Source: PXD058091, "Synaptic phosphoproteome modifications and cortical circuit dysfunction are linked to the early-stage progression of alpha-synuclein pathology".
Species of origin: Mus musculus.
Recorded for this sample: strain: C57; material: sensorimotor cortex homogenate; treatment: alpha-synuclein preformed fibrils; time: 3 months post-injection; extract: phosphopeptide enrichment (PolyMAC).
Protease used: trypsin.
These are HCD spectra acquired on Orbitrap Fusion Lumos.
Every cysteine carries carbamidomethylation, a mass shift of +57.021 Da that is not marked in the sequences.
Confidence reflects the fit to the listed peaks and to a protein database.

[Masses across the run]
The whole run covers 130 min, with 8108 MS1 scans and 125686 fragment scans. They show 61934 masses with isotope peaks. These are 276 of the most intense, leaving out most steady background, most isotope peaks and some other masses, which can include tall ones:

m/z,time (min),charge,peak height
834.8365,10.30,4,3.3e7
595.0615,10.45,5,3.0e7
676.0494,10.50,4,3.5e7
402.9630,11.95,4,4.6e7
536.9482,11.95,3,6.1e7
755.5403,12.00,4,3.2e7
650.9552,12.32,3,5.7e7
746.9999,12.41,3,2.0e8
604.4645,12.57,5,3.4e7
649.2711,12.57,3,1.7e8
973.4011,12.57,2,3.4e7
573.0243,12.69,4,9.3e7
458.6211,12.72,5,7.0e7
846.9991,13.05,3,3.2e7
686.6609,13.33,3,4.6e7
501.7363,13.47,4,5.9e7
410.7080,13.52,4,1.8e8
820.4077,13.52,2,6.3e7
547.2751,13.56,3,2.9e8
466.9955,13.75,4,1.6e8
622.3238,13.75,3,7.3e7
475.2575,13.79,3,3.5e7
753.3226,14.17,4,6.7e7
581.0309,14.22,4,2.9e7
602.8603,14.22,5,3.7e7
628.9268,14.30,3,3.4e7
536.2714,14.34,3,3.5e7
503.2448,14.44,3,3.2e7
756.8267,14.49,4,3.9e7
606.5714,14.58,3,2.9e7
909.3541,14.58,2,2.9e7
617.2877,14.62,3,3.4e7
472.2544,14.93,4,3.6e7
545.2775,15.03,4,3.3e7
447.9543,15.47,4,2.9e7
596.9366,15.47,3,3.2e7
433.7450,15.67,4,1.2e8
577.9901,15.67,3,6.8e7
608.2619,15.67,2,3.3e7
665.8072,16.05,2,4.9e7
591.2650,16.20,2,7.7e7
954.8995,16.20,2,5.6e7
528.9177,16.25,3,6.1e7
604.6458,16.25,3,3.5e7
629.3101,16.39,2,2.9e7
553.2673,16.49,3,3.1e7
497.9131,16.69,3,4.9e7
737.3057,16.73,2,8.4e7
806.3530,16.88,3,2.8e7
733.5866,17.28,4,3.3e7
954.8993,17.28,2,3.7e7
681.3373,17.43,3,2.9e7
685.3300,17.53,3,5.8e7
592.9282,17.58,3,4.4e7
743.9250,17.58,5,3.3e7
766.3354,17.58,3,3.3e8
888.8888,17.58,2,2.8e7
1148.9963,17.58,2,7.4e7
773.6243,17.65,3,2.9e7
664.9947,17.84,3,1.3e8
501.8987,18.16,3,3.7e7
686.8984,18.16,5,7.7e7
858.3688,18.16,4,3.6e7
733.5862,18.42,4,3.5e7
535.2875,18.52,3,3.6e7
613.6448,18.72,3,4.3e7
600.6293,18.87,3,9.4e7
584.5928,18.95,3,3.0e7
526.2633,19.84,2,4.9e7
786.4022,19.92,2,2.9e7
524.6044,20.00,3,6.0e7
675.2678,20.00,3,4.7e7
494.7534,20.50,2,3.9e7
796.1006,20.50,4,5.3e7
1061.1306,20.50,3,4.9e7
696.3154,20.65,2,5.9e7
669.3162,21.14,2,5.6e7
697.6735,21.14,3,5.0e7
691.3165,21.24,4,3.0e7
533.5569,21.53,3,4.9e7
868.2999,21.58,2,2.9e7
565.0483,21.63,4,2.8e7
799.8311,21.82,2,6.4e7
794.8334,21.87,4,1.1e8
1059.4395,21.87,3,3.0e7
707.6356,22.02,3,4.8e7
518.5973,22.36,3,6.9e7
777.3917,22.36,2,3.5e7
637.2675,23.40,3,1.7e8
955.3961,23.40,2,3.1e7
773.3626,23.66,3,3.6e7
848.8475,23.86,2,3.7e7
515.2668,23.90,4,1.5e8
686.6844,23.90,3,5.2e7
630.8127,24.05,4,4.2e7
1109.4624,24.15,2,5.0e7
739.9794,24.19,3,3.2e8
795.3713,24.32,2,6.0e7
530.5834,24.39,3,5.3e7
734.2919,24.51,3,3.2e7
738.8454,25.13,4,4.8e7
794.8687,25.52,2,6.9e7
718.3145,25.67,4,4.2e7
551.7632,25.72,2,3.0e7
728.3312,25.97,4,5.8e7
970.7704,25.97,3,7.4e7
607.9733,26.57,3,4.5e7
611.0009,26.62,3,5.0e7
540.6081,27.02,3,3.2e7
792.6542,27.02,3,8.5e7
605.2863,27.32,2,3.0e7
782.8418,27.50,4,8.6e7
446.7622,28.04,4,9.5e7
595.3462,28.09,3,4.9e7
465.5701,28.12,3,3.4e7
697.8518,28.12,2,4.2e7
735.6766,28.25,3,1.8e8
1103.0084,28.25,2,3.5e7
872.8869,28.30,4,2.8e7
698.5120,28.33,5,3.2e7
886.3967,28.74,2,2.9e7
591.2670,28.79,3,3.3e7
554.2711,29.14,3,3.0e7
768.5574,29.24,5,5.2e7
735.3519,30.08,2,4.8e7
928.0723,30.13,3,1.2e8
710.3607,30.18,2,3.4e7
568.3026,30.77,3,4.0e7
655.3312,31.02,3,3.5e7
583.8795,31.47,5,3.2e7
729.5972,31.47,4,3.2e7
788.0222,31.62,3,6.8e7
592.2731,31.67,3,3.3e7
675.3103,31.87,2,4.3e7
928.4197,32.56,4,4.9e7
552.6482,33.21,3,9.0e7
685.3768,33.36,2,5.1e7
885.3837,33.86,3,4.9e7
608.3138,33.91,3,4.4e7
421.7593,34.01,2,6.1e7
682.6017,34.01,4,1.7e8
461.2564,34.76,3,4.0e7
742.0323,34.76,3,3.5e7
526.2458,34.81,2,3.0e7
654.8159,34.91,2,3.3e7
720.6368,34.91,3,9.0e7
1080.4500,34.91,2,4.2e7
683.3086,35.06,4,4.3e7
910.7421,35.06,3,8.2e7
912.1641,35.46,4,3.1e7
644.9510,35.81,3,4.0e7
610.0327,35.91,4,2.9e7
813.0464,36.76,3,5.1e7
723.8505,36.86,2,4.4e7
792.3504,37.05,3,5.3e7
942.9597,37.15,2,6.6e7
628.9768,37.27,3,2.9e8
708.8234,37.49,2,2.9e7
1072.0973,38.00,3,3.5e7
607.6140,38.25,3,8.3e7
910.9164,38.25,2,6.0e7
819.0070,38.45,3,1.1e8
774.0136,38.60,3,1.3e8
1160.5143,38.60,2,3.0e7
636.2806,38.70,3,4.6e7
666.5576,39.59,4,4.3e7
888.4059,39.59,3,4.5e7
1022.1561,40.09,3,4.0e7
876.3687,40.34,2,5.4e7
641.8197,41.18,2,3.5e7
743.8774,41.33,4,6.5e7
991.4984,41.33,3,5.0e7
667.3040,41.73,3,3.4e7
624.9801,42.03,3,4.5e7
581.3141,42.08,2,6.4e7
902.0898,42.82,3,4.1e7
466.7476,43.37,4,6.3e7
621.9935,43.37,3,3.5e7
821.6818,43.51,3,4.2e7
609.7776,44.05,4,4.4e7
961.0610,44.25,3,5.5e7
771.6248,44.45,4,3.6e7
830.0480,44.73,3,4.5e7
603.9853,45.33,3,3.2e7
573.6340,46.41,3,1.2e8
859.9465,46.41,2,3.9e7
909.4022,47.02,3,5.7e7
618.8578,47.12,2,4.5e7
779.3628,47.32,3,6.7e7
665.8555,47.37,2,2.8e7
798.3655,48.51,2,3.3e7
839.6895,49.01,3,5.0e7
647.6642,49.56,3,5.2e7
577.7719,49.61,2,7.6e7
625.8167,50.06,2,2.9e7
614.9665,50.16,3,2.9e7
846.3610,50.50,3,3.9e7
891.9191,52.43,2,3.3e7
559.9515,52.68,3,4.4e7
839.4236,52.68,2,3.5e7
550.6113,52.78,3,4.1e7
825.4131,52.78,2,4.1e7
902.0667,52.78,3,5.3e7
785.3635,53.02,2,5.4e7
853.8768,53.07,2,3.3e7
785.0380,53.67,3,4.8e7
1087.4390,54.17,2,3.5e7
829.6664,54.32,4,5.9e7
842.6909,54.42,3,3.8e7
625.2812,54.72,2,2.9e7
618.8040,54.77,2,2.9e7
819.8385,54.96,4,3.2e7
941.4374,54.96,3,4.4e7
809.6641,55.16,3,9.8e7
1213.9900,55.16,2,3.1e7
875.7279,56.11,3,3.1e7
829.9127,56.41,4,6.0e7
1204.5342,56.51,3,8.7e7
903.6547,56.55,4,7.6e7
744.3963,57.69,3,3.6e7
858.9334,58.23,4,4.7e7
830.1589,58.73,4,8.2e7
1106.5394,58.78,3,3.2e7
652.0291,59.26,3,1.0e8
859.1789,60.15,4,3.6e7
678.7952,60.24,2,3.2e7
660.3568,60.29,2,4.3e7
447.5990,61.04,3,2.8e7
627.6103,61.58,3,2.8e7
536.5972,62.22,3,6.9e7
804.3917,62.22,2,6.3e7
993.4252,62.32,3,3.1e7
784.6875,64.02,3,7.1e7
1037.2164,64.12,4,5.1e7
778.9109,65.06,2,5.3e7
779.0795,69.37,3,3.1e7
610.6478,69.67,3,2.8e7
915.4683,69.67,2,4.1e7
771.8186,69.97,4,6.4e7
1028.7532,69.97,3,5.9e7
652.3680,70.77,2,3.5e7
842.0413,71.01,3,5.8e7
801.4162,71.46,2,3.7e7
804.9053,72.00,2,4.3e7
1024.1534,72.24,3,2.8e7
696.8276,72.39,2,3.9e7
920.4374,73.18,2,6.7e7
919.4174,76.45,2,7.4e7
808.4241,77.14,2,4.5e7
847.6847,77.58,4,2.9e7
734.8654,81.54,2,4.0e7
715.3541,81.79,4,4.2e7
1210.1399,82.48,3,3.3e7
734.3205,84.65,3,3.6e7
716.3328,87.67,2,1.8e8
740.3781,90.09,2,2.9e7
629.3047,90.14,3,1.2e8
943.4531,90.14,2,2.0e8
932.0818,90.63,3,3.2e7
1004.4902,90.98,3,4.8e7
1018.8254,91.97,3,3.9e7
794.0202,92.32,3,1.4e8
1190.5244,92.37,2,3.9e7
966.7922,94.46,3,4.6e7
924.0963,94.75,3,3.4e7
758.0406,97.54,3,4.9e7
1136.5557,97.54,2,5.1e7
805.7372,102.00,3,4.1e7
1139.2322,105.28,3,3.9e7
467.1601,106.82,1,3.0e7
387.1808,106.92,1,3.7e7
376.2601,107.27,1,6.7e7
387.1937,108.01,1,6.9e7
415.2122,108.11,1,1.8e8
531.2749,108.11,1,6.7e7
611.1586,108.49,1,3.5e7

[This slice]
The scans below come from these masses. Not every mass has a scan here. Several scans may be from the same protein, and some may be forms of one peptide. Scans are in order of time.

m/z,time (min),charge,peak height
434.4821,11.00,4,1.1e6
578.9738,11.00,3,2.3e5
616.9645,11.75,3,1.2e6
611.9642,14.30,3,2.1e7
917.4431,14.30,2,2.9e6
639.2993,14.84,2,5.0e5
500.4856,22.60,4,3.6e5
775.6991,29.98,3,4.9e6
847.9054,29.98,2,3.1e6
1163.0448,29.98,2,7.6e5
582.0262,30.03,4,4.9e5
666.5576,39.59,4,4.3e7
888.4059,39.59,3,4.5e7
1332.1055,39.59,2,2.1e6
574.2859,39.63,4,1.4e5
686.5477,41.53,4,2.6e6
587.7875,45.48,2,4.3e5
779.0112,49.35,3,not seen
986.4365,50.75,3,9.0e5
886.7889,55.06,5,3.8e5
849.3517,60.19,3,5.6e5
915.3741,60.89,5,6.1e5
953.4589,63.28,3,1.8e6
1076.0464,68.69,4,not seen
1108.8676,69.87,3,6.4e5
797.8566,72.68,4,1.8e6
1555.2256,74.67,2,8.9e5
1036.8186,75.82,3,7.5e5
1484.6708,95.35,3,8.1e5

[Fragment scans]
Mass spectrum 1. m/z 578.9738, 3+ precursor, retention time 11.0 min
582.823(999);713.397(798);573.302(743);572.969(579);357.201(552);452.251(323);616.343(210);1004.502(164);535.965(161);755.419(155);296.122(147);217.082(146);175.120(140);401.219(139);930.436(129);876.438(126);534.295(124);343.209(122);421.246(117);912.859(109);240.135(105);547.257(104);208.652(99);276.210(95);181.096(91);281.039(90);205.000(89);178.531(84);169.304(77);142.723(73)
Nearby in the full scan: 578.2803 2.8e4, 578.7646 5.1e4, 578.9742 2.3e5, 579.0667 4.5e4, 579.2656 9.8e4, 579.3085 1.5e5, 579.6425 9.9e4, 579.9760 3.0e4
Top hit: EPSEKPPEKPSKPER
Est. probability: 0.99
Source protein: Microtubule-associated protein 1A (Map1a, Q9QYR6)
Peak labels: 175.12 y1, 401.22 y3, 616.34 y5, 713.40 y6, 357.20 y6(2+), 421.25 y7(2+), 534.30 y9(2+), 582.82 y10(2+), 296.12 b3-H2O, 1004.50 b9-H2O, 572.97 precursor-H2O(3+), 573.30 precursor-NH3(3+), 217.08 SE internal, 452.25 EKPP internal

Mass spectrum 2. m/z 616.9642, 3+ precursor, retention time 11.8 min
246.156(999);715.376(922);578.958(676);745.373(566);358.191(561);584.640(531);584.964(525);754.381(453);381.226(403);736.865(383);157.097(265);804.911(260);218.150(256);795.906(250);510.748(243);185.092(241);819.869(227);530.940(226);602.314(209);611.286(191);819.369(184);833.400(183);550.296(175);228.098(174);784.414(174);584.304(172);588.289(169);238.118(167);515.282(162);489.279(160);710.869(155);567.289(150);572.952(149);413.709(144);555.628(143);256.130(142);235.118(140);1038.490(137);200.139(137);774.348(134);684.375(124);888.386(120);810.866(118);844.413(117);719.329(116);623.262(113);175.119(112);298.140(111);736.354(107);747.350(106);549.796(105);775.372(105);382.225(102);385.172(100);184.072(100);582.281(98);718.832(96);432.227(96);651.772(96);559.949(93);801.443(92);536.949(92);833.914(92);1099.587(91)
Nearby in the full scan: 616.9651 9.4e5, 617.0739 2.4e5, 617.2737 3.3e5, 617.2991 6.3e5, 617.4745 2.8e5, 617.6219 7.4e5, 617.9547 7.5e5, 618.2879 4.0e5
Top hit: SPAEAKS(ph)PAEAKSPAEAK
Est. probability: 0.98
Source protein: Neurofilament heavy polypeptide (Nefh, P19246)
Peak labels: 218.15 y2, 515.28 y5, 602.31 y6, 801.44 y8, 549.80 y11(2+), 185.09 b2, 256.13 b3, 385.17 b4, 584.30 b6, 200.14 y2-H2O, 784.41 y8-NH3, 238.12 b3-H2O, 157.10 a2, 611.29 precursor-NH3(3+)

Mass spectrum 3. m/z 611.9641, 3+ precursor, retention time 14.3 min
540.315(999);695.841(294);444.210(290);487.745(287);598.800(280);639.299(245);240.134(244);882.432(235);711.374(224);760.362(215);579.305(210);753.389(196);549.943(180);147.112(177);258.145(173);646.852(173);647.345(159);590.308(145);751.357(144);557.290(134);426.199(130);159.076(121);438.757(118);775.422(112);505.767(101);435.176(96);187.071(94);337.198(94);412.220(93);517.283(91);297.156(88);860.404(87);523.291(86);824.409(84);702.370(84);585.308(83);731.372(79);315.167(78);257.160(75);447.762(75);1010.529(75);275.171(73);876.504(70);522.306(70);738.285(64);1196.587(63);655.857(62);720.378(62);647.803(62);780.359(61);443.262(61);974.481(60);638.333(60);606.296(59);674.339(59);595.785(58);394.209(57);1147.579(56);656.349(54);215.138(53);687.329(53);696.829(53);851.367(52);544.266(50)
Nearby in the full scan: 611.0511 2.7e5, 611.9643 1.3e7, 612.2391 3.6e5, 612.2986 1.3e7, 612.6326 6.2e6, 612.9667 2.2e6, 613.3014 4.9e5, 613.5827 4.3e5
Top hit: GEKELSSEPRT(ph)PPAQK
Est. probability: 0.99
Source protein: Microtubule-associated protein 1A (Map1a, Q9QYR6)
Peak labels: 147.11 y1, 275.17 y2, 443.26 y4, 540.32 y5, 974.48 y8, 487.75 y8(2+), 595.79 y10(2+), 639.30 y11(2+), 695.84 y12(2+), 760.36 y13(2+), 824.41 y14(2+), 549.94 y14(3+), 187.07 b2, 315.17 b3, 444.21 b4, 557.29 b5, 860.40 b8, 780.36 b14(2+), 257.16 y2-H2O, 258.15 y2-NH3, 523.29 y5-NH3, 876.50 y8-H3PO4, 438.76 y8-H3PO4(2+), 590.31 y11-H3PO4(2+), 646.85 y12-H3PO4(2+), 687.33 y12-NH3(2+), 711.37 y13-H3PO4(2+), 751.36 y13-H2O(2+), 775.42 y14-H3PO4(2+), 297.16 b3-H2O, 426.20 b4-H2O, 1196.59 b11-H3PO4, 598.80 b11-H3PO4(2+), 731.37 b14-H3PO4(2+), 159.08 a2, 579.31 precursor-H3PO4(3+), 394.21 PPAQ internal, 435.18 PRT(ph) internal

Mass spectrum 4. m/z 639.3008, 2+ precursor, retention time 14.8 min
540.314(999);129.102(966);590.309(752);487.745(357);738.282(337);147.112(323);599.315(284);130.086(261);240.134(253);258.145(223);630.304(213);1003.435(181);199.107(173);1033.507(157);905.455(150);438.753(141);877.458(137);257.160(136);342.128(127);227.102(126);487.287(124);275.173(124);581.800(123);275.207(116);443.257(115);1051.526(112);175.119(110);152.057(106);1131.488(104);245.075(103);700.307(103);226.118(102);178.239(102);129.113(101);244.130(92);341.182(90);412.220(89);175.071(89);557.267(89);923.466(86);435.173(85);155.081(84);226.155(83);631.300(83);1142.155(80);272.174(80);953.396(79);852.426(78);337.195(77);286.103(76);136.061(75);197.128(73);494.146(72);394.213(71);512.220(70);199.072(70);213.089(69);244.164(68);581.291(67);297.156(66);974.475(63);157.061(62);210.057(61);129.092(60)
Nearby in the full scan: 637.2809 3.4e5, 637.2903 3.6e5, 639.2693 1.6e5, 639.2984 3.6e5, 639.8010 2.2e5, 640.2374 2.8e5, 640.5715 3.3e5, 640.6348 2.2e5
Compared with scan 3, this peptide measures about 556.28 Da lighter. Shared peaks include scan 3's y1, y2, y4, y5, y8 and y8(2+).
Top hit: SSEPRT(ph)PPAQK
Est. probability: 0.99
Source protein: Microtubule-associated protein 1A (Map1a, Q9QYR6)
Peak labels: 147.11 y1, 275.17 y2, 443.26 y4, 540.31 y5, 974.48 y8, 487.75 y8(2+), 175.07 b2, 557.27 b5, 738.28 b6, 1003.44 b9, 1131.49 b10, 129.10 y1-H2O, 130.09 y1-NH3, 257.16 y2-H2O, 258.15 y2-NH3, 438.75 y8-H3PO4(2+), 157.06 b2-H2O, 286.10 b3-H2O, 905.46 b9-H3PO4, 1033.51 b10-H3PO4, 590.31 precursor-H3PO4(2+), 199.11 EP-CO internal, 227.10 EP internal, 297.16 PAQ internal, 435.17 PRT(ph) internal, 129.11 R immonium

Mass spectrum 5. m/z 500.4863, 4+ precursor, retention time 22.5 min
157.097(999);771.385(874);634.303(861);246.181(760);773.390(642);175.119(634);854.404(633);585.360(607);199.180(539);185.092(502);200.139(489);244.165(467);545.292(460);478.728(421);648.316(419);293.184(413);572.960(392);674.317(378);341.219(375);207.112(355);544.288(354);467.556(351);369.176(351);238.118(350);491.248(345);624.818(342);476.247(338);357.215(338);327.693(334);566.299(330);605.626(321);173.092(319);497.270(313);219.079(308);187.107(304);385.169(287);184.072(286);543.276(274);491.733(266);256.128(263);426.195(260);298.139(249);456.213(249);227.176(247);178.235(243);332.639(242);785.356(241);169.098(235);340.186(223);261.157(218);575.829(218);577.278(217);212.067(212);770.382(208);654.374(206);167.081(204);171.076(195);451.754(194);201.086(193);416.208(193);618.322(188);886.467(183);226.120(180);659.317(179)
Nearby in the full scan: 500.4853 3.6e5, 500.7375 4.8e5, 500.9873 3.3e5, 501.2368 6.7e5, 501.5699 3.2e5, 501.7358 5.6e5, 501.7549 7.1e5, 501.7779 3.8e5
Top hit: SPAEAKS(ph)PAEAKS(ph)PIEVK
Est. probability: 0.98
Source protein: Neurofilament heavy polypeptide (Nefh, P19246)
Peak labels: 246.18 y2, 585.36 y5, 293.18 y5(2+), 476.25 y8(2+), 624.82 y11(2+), 605.63 y16(3+), 478.73 y17(4+), 185.09 b2, 256.13 b3, 385.17 b4, 456.21 b5, 357.22 y3-H2O, 654.37 y6-H3PO4, 327.69 y6-H3PO4(2+), 575.83 y11-H3PO4(2+), 659.32 y12-H3PO4(2+), 167.08 b2-H2O, 238.12 b3-H2O, 566.30 b6-H2O, 157.10 a2, 298.14 PAE internal, 340.19 PIE internal, 369.18 PAEA internal, 497.27 PAEAK internal

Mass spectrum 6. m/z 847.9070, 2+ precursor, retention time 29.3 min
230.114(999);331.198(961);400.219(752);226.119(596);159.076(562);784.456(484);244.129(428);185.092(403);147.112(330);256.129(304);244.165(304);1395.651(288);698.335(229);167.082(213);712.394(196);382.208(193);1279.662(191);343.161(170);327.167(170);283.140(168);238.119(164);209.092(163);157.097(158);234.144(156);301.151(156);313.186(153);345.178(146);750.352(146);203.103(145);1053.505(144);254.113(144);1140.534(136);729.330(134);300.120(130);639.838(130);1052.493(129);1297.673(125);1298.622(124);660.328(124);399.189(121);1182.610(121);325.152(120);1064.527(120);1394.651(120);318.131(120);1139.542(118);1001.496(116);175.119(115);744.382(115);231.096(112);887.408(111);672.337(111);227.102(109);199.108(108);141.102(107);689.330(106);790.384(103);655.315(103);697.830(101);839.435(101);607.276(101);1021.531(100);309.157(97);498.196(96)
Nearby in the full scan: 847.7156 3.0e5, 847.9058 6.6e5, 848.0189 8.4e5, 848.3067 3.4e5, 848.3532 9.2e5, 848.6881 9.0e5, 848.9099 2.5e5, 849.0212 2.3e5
Top hit: SAAAPSASS(ph)TPTAIASPK
Est. probability: 0.40
Next best: SAAAPSASST(ph)PTAIASPK - 0.35; SAAAPSAS(ph)STPTAIASPK - 0.20
Source protein: Gamma-aminobutyric acid receptor subunit alpha-3 (Gabra3, P26049)
Peak labels (best match): 147.11 y1, 244.17 y2, 331.20 y3, 784.46 y8, 1052.49 y10, 1139.54 y11, 1394.65 y14, 697.83 y14(2+), 159.08 b2, 230.11 b3, 301.15 b4, 313.19 y3-H2O, 689.33 y14-NH3(2+), 283.14 b4-H2O, 238.12 APS-H2O internal, 256.13 APS internal, 327.17 AAPS internal, 343.16 PSAS internal, 1053.51 y10 iso1

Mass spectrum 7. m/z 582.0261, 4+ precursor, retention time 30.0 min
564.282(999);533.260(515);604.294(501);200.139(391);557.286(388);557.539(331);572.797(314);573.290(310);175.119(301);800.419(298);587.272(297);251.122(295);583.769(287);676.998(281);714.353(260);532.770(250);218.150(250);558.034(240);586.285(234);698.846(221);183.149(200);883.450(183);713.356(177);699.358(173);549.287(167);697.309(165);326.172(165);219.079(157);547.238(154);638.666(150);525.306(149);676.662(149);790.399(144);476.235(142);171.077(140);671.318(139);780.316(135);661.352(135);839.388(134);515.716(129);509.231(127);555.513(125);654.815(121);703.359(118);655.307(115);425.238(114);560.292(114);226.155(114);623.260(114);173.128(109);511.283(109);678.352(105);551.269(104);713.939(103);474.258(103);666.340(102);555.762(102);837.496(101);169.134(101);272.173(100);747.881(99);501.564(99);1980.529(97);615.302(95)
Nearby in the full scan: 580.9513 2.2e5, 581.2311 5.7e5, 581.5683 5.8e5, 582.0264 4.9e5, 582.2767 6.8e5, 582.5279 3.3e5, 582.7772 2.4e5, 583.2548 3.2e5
Top hit: AKPLDVKS(ph)PEAQT(ph)PVQEEAK
Est. probability: 0.99
Source protein: Neurofilament heavy polypeptide (Nefh, P19246)
Peak labels: 218.15 y2, 476.24 y4, 604.29 y5, 703.36 y6, 800.42 y7, 200.14 b2, 525.31 b5, 573.29 b10(2+), 509.23 b13(3+), 586.29 y5-H2O, 587.27 y5-NH3, 883.45 y8-H3PO4, 654.82 y12-H3PO4(2+), 564.28 b10-H2O(2+), 714.35 b13-H3PO4(2+), 557.54 precursor-H3PO4(4+), 326.17 PLD internal, 425.24 PLDV internal

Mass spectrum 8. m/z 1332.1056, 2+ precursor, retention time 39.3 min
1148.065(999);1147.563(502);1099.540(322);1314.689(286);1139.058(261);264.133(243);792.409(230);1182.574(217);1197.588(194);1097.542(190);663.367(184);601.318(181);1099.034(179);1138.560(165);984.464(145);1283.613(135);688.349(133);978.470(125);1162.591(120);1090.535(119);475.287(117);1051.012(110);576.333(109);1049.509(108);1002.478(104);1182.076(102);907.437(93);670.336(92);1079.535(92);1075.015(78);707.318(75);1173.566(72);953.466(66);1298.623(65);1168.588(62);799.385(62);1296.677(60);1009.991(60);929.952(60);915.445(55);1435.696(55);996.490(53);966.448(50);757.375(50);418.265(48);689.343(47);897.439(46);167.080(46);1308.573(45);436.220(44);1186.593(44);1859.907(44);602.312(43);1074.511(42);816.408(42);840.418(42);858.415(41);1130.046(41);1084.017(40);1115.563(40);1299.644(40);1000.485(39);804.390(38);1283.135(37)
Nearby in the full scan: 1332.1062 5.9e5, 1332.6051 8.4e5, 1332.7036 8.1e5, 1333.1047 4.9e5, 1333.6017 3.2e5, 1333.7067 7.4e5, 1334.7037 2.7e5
Top hit: MAS(ph)PPPSGPPSAAHTPFHQSPVEEK
Est. probability: 0.90
Source protein: Microtubule-associated protein 1A (Map1a, Q9QYR6)
Peak labels: 601.32 y5, 688.35 y6, 816.41 y7, 953.47 y8, 1197.59 y10, 1298.62 y11, 1435.70 y12, 929.95 y17(2+), 1099.03 y21(2+), 1147.56 y22(2+), 670.34 y6-H2O, 799.39 y7-NH3, 1138.56 y22-H2O(2+), 1182.08 y23-H3PO4(2+), 707.32 b8-H3PO4, 436.22 PPPSG internal, 1099.54 y21(2+) iso1, 1139.06 y22-H2O(2+) iso1, 1148.07 y22(2+) iso1, 1182.57 y23-H3PO4(2+) iso1

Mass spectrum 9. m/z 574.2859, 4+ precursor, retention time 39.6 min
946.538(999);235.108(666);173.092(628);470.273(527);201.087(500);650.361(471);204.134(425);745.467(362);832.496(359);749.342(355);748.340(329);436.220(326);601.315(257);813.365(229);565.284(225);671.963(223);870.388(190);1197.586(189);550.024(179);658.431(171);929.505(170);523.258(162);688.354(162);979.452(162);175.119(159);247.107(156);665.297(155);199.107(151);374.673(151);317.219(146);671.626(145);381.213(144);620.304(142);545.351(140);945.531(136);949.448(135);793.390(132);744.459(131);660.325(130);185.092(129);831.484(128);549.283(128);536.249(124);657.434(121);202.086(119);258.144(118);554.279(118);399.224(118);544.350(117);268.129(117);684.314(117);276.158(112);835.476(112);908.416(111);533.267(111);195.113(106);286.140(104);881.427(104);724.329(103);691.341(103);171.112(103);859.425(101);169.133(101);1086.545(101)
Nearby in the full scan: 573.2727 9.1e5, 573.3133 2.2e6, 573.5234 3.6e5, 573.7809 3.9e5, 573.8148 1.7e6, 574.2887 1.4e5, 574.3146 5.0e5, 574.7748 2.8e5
Relative to scan 8, the neutral mass is about 369.08 Da lighter. The peaks in common include that scan's y5, y6 and y10.
Top hit: PPPSGPPSAAHTPFHQSPVEEK
Est. probability: 0.85
Next best: none of these - 0.15
Source protein: Microtubule-associated protein 1A (Map1a, Q9QYR6)
Peak labels: 276.16 y2, 601.32 y5, 688.35 y6, 1197.59 y10, 881.43 y16(2+), 620.30 y17(3+), 550.02 y21(4+), 195.11 b2, 436.22 b5, 533.27 b6, 859.43 b10, 549.28 b12(2+), 565.28 b17(3+), 258.14 y2-H2O, 949.45 y18-H2O(2+)

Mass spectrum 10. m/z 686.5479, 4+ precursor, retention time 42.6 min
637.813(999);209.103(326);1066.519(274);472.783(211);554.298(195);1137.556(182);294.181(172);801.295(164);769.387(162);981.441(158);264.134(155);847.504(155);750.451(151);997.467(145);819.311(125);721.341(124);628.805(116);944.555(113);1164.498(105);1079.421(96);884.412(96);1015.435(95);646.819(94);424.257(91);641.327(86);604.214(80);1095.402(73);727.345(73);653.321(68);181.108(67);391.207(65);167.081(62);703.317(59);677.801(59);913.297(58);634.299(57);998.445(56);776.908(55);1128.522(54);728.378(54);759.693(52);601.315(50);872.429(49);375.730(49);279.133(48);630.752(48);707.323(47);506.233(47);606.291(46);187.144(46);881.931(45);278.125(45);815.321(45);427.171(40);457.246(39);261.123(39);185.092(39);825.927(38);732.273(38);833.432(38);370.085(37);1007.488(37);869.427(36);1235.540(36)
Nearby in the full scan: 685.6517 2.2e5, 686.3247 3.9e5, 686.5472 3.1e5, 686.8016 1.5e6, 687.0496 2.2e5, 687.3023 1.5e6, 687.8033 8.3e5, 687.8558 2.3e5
Top hit: MAS(ph)PPPSGPPSAAHTPFHQS(ph)PVEEK
Est. probability: 0.70
Next best: MAS(ph)PPPSGPPSAAHT(ph)PFHQSPVEEK - 0.15; none of these - 0.15
Source protein: Microtubule-associated protein 1A (Map1a, Q9QYR6)
Peak labels (best match): 601.32 y5, 998.45 y18(2+), 727.35 y20(3+), 759.69 y21(3+), 370.09 b3, 1015.44 y8-H2O, 872.43 y16-H3PO4(2+), 707.32 b8-H3PO4, 634.30 b14-H3PO4(2+)

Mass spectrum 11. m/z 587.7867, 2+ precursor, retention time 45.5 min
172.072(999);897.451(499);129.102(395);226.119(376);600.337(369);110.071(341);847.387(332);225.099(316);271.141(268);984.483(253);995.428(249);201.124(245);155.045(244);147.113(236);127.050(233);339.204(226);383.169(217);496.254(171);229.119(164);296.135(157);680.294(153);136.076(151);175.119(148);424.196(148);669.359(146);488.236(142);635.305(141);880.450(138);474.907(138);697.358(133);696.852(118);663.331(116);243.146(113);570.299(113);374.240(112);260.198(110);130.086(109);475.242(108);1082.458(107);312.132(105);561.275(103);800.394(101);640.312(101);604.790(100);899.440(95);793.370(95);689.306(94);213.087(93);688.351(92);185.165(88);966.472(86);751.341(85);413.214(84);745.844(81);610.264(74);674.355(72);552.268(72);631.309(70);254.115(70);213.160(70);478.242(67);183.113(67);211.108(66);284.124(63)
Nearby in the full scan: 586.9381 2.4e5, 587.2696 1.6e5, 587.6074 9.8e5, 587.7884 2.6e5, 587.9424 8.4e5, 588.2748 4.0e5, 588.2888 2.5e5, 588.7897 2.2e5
Top hit: EVVPDFPEDK
Est. probability: 0.90
Source protein: Microtubule-associated protein 1A (Map1a, Q9QYR6)
Peak labels: 147.11 y1, 488.24 y4, 635.31 y5, 847.39 y7, 424.20 y7(2+), 229.12 b2, 129.10 y1-H2O, 130.09 y1-NH3, 211.11 b2-H2O, 201.12 a2

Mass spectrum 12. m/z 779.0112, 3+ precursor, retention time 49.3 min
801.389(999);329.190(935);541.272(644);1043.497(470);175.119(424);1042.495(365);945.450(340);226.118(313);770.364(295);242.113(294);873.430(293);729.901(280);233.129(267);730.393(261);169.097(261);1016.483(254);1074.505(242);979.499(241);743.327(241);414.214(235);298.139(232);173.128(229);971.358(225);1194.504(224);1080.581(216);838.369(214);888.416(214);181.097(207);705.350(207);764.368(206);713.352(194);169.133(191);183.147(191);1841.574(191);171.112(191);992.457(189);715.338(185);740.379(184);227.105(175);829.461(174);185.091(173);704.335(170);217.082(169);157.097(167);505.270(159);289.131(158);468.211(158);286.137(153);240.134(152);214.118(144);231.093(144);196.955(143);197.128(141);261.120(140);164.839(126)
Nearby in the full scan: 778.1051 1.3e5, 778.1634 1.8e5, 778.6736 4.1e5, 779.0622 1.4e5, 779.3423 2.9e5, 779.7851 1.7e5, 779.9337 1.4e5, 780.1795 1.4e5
Top hit: ANGLPSGPETAS(ph)EPGSPYPDGPR with an M+2 precursor
Est. probability: 0.40
Next best: ANGLPS(ph)GPETASEPGSPYPDGPR with an M+2 precursor - 0.30; ANGLPSGPET(ph)ASEPGSPYPDGPR with an M+2 precursor - 0.15; AN(deam)GLPS(ph)GPETASEPGSPYPDGPR with an M+1 precursor - 0.05
Source protein: Pleckstrin homology domain-containing family A member 6 (Plekha6, Q7TQG1)
Peak labels (best match): 175.12 y1, 329.19 y3, 541.27 y5, 704.34 y6, 801.39 y7, 888.42 y8, 945.45 y9, 1042.50 y10, 242.11 PSG internal, 468.21 PSGPE internal, 1043.50 y10 iso1

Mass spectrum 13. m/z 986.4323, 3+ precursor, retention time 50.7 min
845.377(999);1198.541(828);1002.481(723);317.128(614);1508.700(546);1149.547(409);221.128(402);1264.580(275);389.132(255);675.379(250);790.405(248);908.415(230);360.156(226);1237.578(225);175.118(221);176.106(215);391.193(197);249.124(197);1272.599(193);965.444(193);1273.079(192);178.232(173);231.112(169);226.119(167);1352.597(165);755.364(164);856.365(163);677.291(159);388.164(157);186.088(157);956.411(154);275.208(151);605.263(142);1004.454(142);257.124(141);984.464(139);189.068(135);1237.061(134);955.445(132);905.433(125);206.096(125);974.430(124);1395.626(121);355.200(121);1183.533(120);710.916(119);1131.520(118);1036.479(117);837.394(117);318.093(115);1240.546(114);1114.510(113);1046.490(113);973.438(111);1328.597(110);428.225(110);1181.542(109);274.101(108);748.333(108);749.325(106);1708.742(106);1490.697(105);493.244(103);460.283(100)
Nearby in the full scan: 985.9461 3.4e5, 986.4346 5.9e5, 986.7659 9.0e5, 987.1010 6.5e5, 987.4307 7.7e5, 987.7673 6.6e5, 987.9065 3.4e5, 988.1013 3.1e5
Top hit: FTIDSDAISASS(ph)PEKEPQQPAGGGDTDR with an M+1 precursor
Est. probability: 0.55
Next best: FTIDSDAISAS(ph)SPEKEPQQPAGGGDTDR with an M+1 precursor - 0.15; FTIDSDAIS(ph)ASSPEKEPQQPAGGGDTDR with an M+1 precursor - 0.10; FTIDS(ph)DAISASSPEKEPQQPAGGGDTDR with an M+1 precursor - 0.10
Source protein: Rho guanine nucleotide exchange factor TIAM1 (Tiam1, Q60610)
Peak labels (best match): 175.12 y1, 391.19 y3, 677.29 y7, 748.33 y8, 845.38 y9, 973.44 y10, 1198.54 y12, 1240.55 y24(2+), 249.12 b2, 956.41 y10-NH3, 1181.54 y12-NH3, 231.11 b2-H2O, 1131.52 b21-H2O(2+), 221.13 a2, 186.09 AGG internal, 226.12 PAG internal, 318.09 DSD internal, 355.20 PEK internal, 389.13 DSDA internal

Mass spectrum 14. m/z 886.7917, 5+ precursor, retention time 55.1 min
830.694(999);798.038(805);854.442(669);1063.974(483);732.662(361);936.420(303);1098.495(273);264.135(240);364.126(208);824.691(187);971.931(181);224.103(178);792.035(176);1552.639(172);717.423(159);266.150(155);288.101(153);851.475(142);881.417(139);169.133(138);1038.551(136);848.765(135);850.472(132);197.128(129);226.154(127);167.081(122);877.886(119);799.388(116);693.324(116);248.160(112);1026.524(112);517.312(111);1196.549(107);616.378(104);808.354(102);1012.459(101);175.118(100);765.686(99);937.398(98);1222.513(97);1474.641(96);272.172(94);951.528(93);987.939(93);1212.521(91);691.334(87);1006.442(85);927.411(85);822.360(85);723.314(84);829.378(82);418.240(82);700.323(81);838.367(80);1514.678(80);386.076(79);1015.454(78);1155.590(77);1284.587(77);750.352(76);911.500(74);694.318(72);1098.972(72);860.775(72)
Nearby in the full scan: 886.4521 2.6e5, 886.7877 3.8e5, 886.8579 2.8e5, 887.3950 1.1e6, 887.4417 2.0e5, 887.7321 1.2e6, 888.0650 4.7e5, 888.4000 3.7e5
Top hit: M(ox)AS(ph)PPPSGPPSAAHTPFHQSPVEEKSEPQDFQEDSWGDTK with an M+1 precursor
Est. probability: 0.35
Next best: M(ox)ASPPPSGPPSAAHTPFHQS(ph)PVEEKSEPQDFQEDSWGDTK with an M+1 precursor - 0.15; none of these - 0.50
Source protein: Microtubule-associated protein 1A (Map1a, Q9QYR6), if the peptide is right
Peak labels (best match): 248.16 y2, 693.32 y6, 808.35 y7, 937.40 y8, 1212.52 y10, 1552.64 y13, 386.08 b3, 288.10 b3-H3PO4, 723.31 b8-H3PO4

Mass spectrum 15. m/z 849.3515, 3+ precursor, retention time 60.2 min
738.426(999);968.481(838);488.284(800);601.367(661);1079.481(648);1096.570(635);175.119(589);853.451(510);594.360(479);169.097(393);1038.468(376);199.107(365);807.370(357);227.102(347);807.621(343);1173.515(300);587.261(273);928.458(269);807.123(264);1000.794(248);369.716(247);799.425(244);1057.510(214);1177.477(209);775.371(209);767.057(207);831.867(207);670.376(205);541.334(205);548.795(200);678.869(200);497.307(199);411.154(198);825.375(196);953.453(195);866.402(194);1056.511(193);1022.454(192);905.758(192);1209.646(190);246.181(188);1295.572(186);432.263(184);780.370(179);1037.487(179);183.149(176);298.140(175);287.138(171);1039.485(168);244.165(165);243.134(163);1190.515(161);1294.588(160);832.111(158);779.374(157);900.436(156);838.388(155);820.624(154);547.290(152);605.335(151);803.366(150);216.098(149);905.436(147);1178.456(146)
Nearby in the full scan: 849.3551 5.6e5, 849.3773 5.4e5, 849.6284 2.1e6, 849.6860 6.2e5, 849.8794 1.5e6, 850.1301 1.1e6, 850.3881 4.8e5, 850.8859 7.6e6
Top hit: KVAELEEEQSQGS(ph)SSYS(ph)DWVK
Est. probability: 0.40
Next best: KVAELEEEQSQGSS(ph)SYS(ph)DWVK - 0.25; KVAELEEEQSQGS(ph)SS(ph)YSDWVK - 0.05; KVAELEEEQS(ph)QGSSSYS(ph)DWVK - 0.05; none of these - 0.25
Source protein: Microtubule-associated protein 1A (Map1a, Q9QYR6), if the peptide is right
Peak labels (best match): 246.18 y2, 432.26 y3, 547.29 y4, 541.33 b5, 670.38 b6, 799.43 b7, 928.46 b8, 1056.51 b9, 779.37 y6-H3PO4, 866.40 y7-H3PO4, 953.45 y8-H3PO4, 1177.48 y10-H3PO4, 1039.49 b9-NH3, 1057.51 b9 iso1

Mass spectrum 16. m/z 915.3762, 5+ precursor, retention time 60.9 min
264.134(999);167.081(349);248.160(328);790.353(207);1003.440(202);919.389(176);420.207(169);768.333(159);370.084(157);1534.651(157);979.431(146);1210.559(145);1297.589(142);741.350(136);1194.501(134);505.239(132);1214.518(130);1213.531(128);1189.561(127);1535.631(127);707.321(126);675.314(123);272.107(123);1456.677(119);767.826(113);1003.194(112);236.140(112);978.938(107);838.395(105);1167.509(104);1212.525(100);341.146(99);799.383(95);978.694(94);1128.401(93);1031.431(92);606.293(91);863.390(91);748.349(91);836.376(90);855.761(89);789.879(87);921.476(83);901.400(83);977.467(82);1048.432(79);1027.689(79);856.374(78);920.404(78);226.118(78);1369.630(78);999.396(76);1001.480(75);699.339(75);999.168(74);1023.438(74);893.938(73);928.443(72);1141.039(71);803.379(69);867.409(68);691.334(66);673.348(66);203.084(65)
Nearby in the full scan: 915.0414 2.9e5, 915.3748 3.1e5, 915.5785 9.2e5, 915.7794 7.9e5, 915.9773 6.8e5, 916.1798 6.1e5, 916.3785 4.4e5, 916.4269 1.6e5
Top hit: MAS(ph)PPPSGPPSAAHT(ph)PFHQSPVEEKSEPQDFQEDS(ph)WGDTK
Est. probability: 0.40
Next best: MAS(ph)PPPSGPPSAAHTPFHQS(ph)PVEEKSEPQDFQEDS(ph)WGDTK - 0.25; MAS(ph)PPPSGPPS(ph)AAHTPFHQSPVEEKSEPQDFQEDS(ph)WGDTK - 0.15; none of these - 0.20
Source protein: Microtubule-associated protein 1A (Map1a, Q9QYR6), if the peptide is right
Peak labels (best match): 248.16 y2, 420.21 y4, 606.29 y5, 203.08 b2, 370.08 b3, 999.40 b10, 675.31 y6-H3PO4, 919.39 y8-H3PO4, 1128.40 y9-NH3, 1194.50 y10-H3PO4, 1534.65 y13-H3PO4, 767.83 y13-H3PO4(2+), 272.11 b3-H3PO4, 707.32 b8-H3PO4, 979.43 b19-H3PO4(2+), 341.15 PQD internal, 768.33 y13-H3PO4(2+) iso1

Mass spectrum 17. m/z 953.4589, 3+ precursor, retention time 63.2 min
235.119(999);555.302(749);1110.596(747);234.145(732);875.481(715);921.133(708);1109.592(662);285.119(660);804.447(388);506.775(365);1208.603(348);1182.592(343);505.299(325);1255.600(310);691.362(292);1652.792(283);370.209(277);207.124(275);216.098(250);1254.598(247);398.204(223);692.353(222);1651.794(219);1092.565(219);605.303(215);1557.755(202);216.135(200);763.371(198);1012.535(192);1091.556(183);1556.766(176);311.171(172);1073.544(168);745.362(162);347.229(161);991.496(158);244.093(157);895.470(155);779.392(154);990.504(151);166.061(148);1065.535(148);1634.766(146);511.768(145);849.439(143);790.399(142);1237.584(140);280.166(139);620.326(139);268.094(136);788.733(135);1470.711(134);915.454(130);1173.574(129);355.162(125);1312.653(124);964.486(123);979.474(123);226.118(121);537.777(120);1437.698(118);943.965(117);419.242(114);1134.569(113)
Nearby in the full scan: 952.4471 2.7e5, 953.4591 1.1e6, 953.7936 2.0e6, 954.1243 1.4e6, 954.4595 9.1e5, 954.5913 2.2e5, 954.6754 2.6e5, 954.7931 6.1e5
Top hit: SQS(ph)LPHSATVTLSGTSDPHALADSALSK
Est. probability: 0.60
Next best: SQSLPHS(ph)ATVTLSGTSDPHALADSALSK - 0.15; S(ph)QSLPHSATVTLSGTSDPHALADSALSK - 0.10; SQSLPHSAT(ph)VTLSGTSDPHALADSALSK - 0.05
Source protein: TBC1 domain family member 22A (Tbc1d22a, Q8R5A6)
Peak labels (best match): 234.15 y2, 347.23 y3, 505.30 y5, 620.33 y6, 691.36 y7, 804.45 y8, 875.48 y9, 1012.54 y10, 506.78 y10(2+), 1109.59 y11, 555.30 y11(2+), 1556.77 y16, 216.10 b2, 216.14 y2-H2O, 1092.57 y11-NH3, 1173.57 y24-NH3(2+), 285.12 b3-H3PO4, 398.20 b4-H3PO4, 990.50 b10-H3PO4, 1091.56 b11-H3PO4, 1651.79 b17-H3PO4, 207.12 PH-CO internal, 235.12 PH internal, 419.24 PHAL internal, 605.30 PHALAD internal, 1110.60 y11 iso1, 1652.79 b17-H3PO4 iso1

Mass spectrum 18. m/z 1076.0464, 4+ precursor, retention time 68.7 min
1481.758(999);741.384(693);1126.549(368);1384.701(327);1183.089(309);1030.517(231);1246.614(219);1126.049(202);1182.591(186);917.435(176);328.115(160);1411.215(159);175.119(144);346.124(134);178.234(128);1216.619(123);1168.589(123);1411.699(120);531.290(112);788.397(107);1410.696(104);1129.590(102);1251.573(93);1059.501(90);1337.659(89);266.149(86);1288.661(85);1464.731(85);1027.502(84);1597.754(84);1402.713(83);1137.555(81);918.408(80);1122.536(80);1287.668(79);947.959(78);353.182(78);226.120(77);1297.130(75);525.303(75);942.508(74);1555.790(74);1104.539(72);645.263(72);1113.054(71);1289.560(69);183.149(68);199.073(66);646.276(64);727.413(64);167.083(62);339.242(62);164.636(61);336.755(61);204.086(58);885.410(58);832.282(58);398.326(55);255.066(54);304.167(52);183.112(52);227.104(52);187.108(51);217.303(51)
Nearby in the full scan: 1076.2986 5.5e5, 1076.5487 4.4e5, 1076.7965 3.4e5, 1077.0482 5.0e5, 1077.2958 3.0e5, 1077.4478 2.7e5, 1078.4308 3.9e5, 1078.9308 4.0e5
Top hit: DTELGEKPLPADASEQGRPSTAIQVTQPPASVLEQEQVER
Est. probability: 0.90
Source protein: Microtubule-associated protein 1A (Map1a, Q9QYR6)
Peak labels: 175.12 y1, 304.17 y2, 531.29 y4, 266.15 y4(2+), 788.40 y6, 917.44 y7, 1030.52 y8, 1129.59 y9, 1216.62 y10, 1287.67 y11, 1384.70 y12, 1481.76 y13, 741.38 y13(2+), 346.12 b3, 645.26 b6, 1337.66 b13, 947.96 b18(2+), 1126.05 b22(2+), 1182.59 b23(2+), 1246.61 b24(2+), 1410.70 b27(2+), 1464.73 y13-NH3, 199.07 b2-H2O, 328.12 b3-H2O, 187.11 SV internal, 226.12 QP internal, 339.24 KPL internal, 353.18 PPAS internal, 1126.55 b22(2+) iso1, 1183.09 b23(2+) iso1, 1288.66 y11 iso1

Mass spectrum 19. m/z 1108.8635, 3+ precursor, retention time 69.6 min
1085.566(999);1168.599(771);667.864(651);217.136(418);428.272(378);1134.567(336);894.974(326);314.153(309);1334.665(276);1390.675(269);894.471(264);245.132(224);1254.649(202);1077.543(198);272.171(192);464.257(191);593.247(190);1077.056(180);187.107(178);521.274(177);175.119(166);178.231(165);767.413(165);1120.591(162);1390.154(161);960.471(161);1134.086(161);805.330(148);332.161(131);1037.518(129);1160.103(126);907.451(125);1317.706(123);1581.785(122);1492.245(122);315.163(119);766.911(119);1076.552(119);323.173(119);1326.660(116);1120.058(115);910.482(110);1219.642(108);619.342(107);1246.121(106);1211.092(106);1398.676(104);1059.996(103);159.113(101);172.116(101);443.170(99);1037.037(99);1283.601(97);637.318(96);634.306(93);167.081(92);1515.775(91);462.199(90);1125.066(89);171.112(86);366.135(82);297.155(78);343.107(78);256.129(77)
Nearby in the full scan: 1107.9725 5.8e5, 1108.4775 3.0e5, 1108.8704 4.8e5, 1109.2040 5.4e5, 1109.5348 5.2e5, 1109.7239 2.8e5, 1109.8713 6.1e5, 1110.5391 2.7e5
Top hit: MLSVQCATPS(ph)PPTSPASPTPPVNPLSSDRPR
Est. probability: 0.98
Source protein: Pleckstrin homology domain-containing family A member 6 (Plekha6, Q7TQG1)
Peak labels: 175.12 y1, 272.17 y2, 428.27 y3, 464.26 y8(2+), 521.27 y9(2+), 619.34 y11(2+), 667.86 y12(2+), 766.91 y14(2+), 894.47 y17(2+), 1037.04 y20(2+), 1085.57 y21(2+), 245.13 b2, 332.16 b3, 910.48 y8-NH3, 1219.64 y11-H2O, 1317.71 y12-NH3, 1515.78 y14-NH3, 1076.55 y21-H2O(2+), 1077.06 y21-NH3(2+), 1168.60 y23-H3PO4(2+), 1254.65 y25-H3PO4(2+), 1334.67 y26-H3PO4(2+), 1398.68 y27-H3PO4(2+), 314.15 b3-H2O, 217.14 a2, 159.11 SV-CO internal, 187.11 SV internal, 256.13 SPA internal, 767.41 y14(2+) iso1, 894.97 y17(2+) iso1

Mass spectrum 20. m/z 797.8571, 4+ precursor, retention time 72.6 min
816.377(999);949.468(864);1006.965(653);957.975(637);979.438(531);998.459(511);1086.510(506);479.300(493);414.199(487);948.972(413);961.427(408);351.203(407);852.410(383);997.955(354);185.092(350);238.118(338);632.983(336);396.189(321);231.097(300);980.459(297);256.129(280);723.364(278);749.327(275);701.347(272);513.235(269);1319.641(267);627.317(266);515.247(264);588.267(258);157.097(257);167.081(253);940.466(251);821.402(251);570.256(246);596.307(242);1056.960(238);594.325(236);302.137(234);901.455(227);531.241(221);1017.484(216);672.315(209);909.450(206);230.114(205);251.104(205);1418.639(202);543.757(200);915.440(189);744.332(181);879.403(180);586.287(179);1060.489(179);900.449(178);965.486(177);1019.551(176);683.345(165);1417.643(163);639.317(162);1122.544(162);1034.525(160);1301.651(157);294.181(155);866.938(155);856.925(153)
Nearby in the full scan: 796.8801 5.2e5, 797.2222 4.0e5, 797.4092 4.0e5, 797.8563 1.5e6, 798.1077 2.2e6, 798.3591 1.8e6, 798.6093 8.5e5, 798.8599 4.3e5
Top hit: TEATQGLDYVPSAGTIS(ph)PTSS(ph)LEEDKGFK
Est. probability: 0.40
Next best: TEATQGLDYVPSAGTIS(ph)PTS(ph)SLEEDKGFK - 0.15; TEATQGLDYVPSAGTIS(ph)PT(ph)SSLEEDKGFK - 0.15; TEATQGLDYVPSAGT(ph)ISPTSS(ph)LEEDKGFK - 0.10; none of these - 0.20
Source protein: Microtubule-associated protein 1A (Map1a, Q9QYR6), if the peptide is right
Peak labels (best match): 294.18 y2, 351.20 y3, 479.30 y4, 594.33 y5, 723.36 y6, 852.41 y7, 965.49 y8, 231.10 b2, 302.14 b3, 531.24 b5, 588.27 b6, 701.35 b7, 816.38 b8, 979.44 b9, 1034.53 y9-H3PO4, 1319.64 y12-H3PO4, 879.40 y16-H3PO4(2+), 1006.97 y19-H3PO4(2+), 513.24 b5-H2O, 570.26 b6-H2O, 683.35 b7-H2O, 961.43 b9-H2O, 1060.49 b10-H2O, 157.10 PS-CO internal, 167.08 PS-H2O internal, 185.09 PS internal, 230.11 TQ internal, 238.12 PSA-H2O internal, 256.13 PSA internal, 414.20 QGLD internal

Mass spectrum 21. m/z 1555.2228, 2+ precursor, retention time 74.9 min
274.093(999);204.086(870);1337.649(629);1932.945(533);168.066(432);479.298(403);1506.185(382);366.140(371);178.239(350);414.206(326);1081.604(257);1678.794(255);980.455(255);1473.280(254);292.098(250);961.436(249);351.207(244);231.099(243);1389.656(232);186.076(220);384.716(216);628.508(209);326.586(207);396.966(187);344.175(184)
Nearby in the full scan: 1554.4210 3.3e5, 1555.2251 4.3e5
Top hit: TEATQGLDYVPSAGTIS(ph)PTSSLEEDKGFK with an M+1 precursor
Est. probability: 0.50
Next best: TEATQGLDYVPSAGT(ph)ISPTSSLEEDKGFK with an M+1 precursor - 0.05; none of these - 0.45
Source protein: Microtubule-associated protein 1A (Map1a, Q9QYR6), if the peptide is right
Peak labels (best match): 351.21 y3, 479.30 y4, 1337.65 y12, 231.10 b2, 1932.95 y19-H3PO4, 961.44 b9-H2O

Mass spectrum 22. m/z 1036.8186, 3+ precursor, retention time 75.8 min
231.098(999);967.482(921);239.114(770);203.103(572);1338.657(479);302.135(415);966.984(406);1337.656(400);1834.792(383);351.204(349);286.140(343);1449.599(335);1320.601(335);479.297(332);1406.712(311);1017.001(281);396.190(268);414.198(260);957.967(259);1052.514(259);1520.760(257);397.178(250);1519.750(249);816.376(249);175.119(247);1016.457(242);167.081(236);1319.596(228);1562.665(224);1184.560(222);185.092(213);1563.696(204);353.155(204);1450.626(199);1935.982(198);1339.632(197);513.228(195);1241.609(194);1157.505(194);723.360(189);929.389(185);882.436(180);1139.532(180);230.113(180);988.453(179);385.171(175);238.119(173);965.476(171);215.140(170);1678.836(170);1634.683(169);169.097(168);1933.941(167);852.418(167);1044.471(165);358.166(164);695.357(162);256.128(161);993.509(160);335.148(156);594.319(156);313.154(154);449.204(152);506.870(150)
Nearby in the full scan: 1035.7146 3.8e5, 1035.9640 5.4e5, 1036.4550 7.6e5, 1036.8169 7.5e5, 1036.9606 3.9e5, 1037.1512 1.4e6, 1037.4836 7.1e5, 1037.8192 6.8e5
Top hit: TEATQGLDYVPSAGTIS(ph)PTSSLEEDKGFK
Est. probability: 0.80
Next best: none of these - 0.20
Source protein: Microtubule-associated protein 1A (Map1a, Q9QYR6), if the peptide is right
Peak labels: 351.20 y3, 479.30 y4, 594.32 y5, 723.36 y6, 852.42 y7, 965.48 y8, 1052.51 y9, 1337.66 y12, 231.10 b2, 302.14 b3, 816.38 b8, 1519.75 y14-H3PO4, 966.98 y19-H3PO4(2+), 385.17 b4-H2O, 513.23 b5-H2O, 203.10 a2, 230.11 AGT internal, 238.12 PSA-H2O internal, 256.13 PSA internal, 286.14 GLD internal, 414.20 QGLD internal, 449.20 GLDY internal, 967.48 y19-H3PO4(2+) iso1, 1338.66 y12 iso1, 1520.76 y14-H3PO4 iso1

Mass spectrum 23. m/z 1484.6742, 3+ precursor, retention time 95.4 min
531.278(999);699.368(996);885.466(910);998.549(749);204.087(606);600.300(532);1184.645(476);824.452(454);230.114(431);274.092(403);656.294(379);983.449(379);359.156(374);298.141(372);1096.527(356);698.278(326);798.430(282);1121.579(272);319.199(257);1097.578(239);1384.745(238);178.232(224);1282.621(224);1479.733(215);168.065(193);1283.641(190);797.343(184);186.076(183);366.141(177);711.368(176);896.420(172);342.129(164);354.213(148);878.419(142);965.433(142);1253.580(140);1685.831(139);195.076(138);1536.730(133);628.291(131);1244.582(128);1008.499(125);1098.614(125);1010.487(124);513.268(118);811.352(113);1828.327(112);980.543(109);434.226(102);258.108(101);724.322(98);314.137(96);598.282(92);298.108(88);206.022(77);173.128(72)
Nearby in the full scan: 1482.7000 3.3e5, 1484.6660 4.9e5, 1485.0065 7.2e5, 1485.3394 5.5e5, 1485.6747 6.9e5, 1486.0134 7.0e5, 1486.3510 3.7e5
Top hit: TQEPAEPQKDELLGFTDQSFS(ph)PEDAESLSVLSVVS(ph)PDTAK
Est. probability: 0.55
Next best: TQEPAEPQKDELLGFTDQS(ph)FSPEDAESLSVLSVVS(ph)PDTAK - 0.15; TQEPAEPQKDELLGFTDQSFSPEDAES(ph)LSVLSVVS(ph)PDTAK - 0.10; TQEPAEPQKDELLGFT(ph)DQSFSPEDAESLSVLSVVS(ph)PDTAK - 0.05
Source protein: Microtubule-associated protein 1A (Map1a, Q9QYR6)
Peak labels (best match): 319.20 y3, 434.23 y4, 531.28 y5, 698.28 y6, 797.34 y7, 896.42 y8, 983.45 y9, 1096.53 y10, 1282.62 y12, 230.11 b2, 359.16 b3, 656.29 b6, 1253.58 b11, 1479.73 b13, 1536.73 b14, 1828.33 b33(2+), 513.27 y5-H2O, 600.30 y6-H3PO4, 699.37 y7-H3PO4, 798.43 y8-H3PO4, 878.42 y8-H2O, 885.47 y9-H3PO4, 965.43 y9-H2O, 998.55 y10-H3PO4, 1184.65 y12-H3PO4, 1384.75 y14-H3PO4, 342.13 b3-NH3, 628.29 a6, 258.11 QE internal, 298.14 EPA internal, 314.14 PDT internal, 354.21 PQK internal, 366.14 VVS(ph) internal, 598.28 PQKDE internal, 711.37 PQKDEL internal

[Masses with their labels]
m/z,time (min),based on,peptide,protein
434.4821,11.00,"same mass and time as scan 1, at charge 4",EPSEKPPEKPSKPER,Map1a
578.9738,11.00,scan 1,EPSEKPPEKPSKPER,Map1a
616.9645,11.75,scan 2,SPAEAKS(ph)PAEAKSPAEAK,Nefh
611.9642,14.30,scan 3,GEKELSSEPRT(ph)PPAQK,Map1a
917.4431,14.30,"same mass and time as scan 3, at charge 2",GEKELSSEPRT(ph)PPAQK,Map1a
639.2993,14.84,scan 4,SSEPRT(ph)PPAQK,Map1a
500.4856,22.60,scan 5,SPAEAKS(ph)PAEAKS(ph)PIEVK,Nefh
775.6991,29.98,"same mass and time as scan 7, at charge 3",AKPLDVKS(ph)PEAQT(ph)PVQEEAK,Nefh
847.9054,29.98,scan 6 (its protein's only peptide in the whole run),SAAAPSASS(ph)TPTAIASPK (site uncertain),Gabra3 (rests on one peptide)
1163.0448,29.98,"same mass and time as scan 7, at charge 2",AKPLDVKS(ph)PEAQT(ph)PVQEEAK,Nefh
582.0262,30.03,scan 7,AKPLDVKS(ph)PEAQT(ph)PVQEEAK,Nefh
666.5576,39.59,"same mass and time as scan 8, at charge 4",MAS(ph)PPPSGPPSAAHTPFHQSPVEEK,Map1a
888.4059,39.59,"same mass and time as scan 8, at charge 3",MAS(ph)PPPSGPPSAAHTPFHQSPVEEK,Map1a
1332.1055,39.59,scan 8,MAS(ph)PPPSGPPSAAHTPFHQSPVEEK,Map1a
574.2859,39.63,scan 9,PPPSGPPSAAHTPFHQSPVEEK,Map1a
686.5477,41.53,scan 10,MAS(ph)PPPSGPPSAAHTPFHQS(ph)PVEEK (site uncertain),Map1a
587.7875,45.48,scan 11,EVVPDFPEDK,Map1a
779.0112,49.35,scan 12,ANGLPSGPETAS(ph)EPGSPYPDGPR with an M+2 precursor (modification uncertain),Plekha6
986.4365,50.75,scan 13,FTIDSDAISASS(ph)PEKEPQQPAGGGDTDR with an M+1 precursor (site uncertain),Tiam1
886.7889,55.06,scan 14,M(ox)AS(ph)PPPSGPPSAAHTPFHQSPVEEKSEPQDFQEDSWGDTK with an M+1 precursor (only a guess),"Map1a, if the peptide is right"
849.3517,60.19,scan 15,KVAELEEEQSQGS(ph)SSYS(ph)DWVK (only a guess),"Map1a, if the peptide is right"
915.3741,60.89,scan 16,MAS(ph)PPPSGPPSAAHT(ph)PFHQSPVEEKSEPQDFQEDS(ph)WGDTK (only a guess),"Map1a, if the peptide is right"
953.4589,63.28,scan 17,SQS(ph)LPHSATVTLSGTSDPHALADSALSK (site uncertain),Tbc1d22a
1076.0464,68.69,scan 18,DTELGEKPLPADASEQGRPSTAIQVTQPPASVLEQEQVER,Map1a
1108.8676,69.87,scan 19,MLSVQCATPS(ph)PPTSPASPTPPVNPLSSDRPR,Plekha6
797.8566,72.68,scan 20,TEATQGLDYVPSAGTIS(ph)PTSS(ph)LEEDKGFK (only a guess),"Map1a, if the peptide is right"
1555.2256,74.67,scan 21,TEATQGLDYVPSAGTIS(ph)PTSSLEEDKGFK with an M+1 precursor (only a guess),"Map1a, if the peptide is right"
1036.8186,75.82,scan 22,TEATQGLDYVPSAGTIS(ph)PTSSLEEDKGFK (uncertain),"Map1a, if the peptide is right"
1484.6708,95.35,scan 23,TQEPAEPQKDELLGFTDQSFS(ph)PEDAESLSVLSVVS(ph)PDTAK (site uncertain),Map1a

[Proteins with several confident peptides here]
- Scans 1, 3, 4, 8, 9, 10, 11, 18 and 23: 8 peptides of Microtubule-associated protein 1A (Map1a, Q9QYR6). These scans cover residues 365-379, 494-509, 551-590, 593-602, 989-1013 and 1113-1152 of its 2776 residues. Scans 14, 15, 16, 20, 21 and 22 may belong here too.
- Scans 2, 5 and 7: 3 peptides of Neurofilament heavy polypeptide (Nefh, P19246). These scans cover residues 601-618, 751-768 and 827-846 of its 1090 residues.
- Scans 12 and 19: 2 peptides of Pleckstrin homology domain-containing family A member 6 (Plekha6, Q7TQG1). These scans cover residues 236-258 and 1133-1163 of its 1173 residues.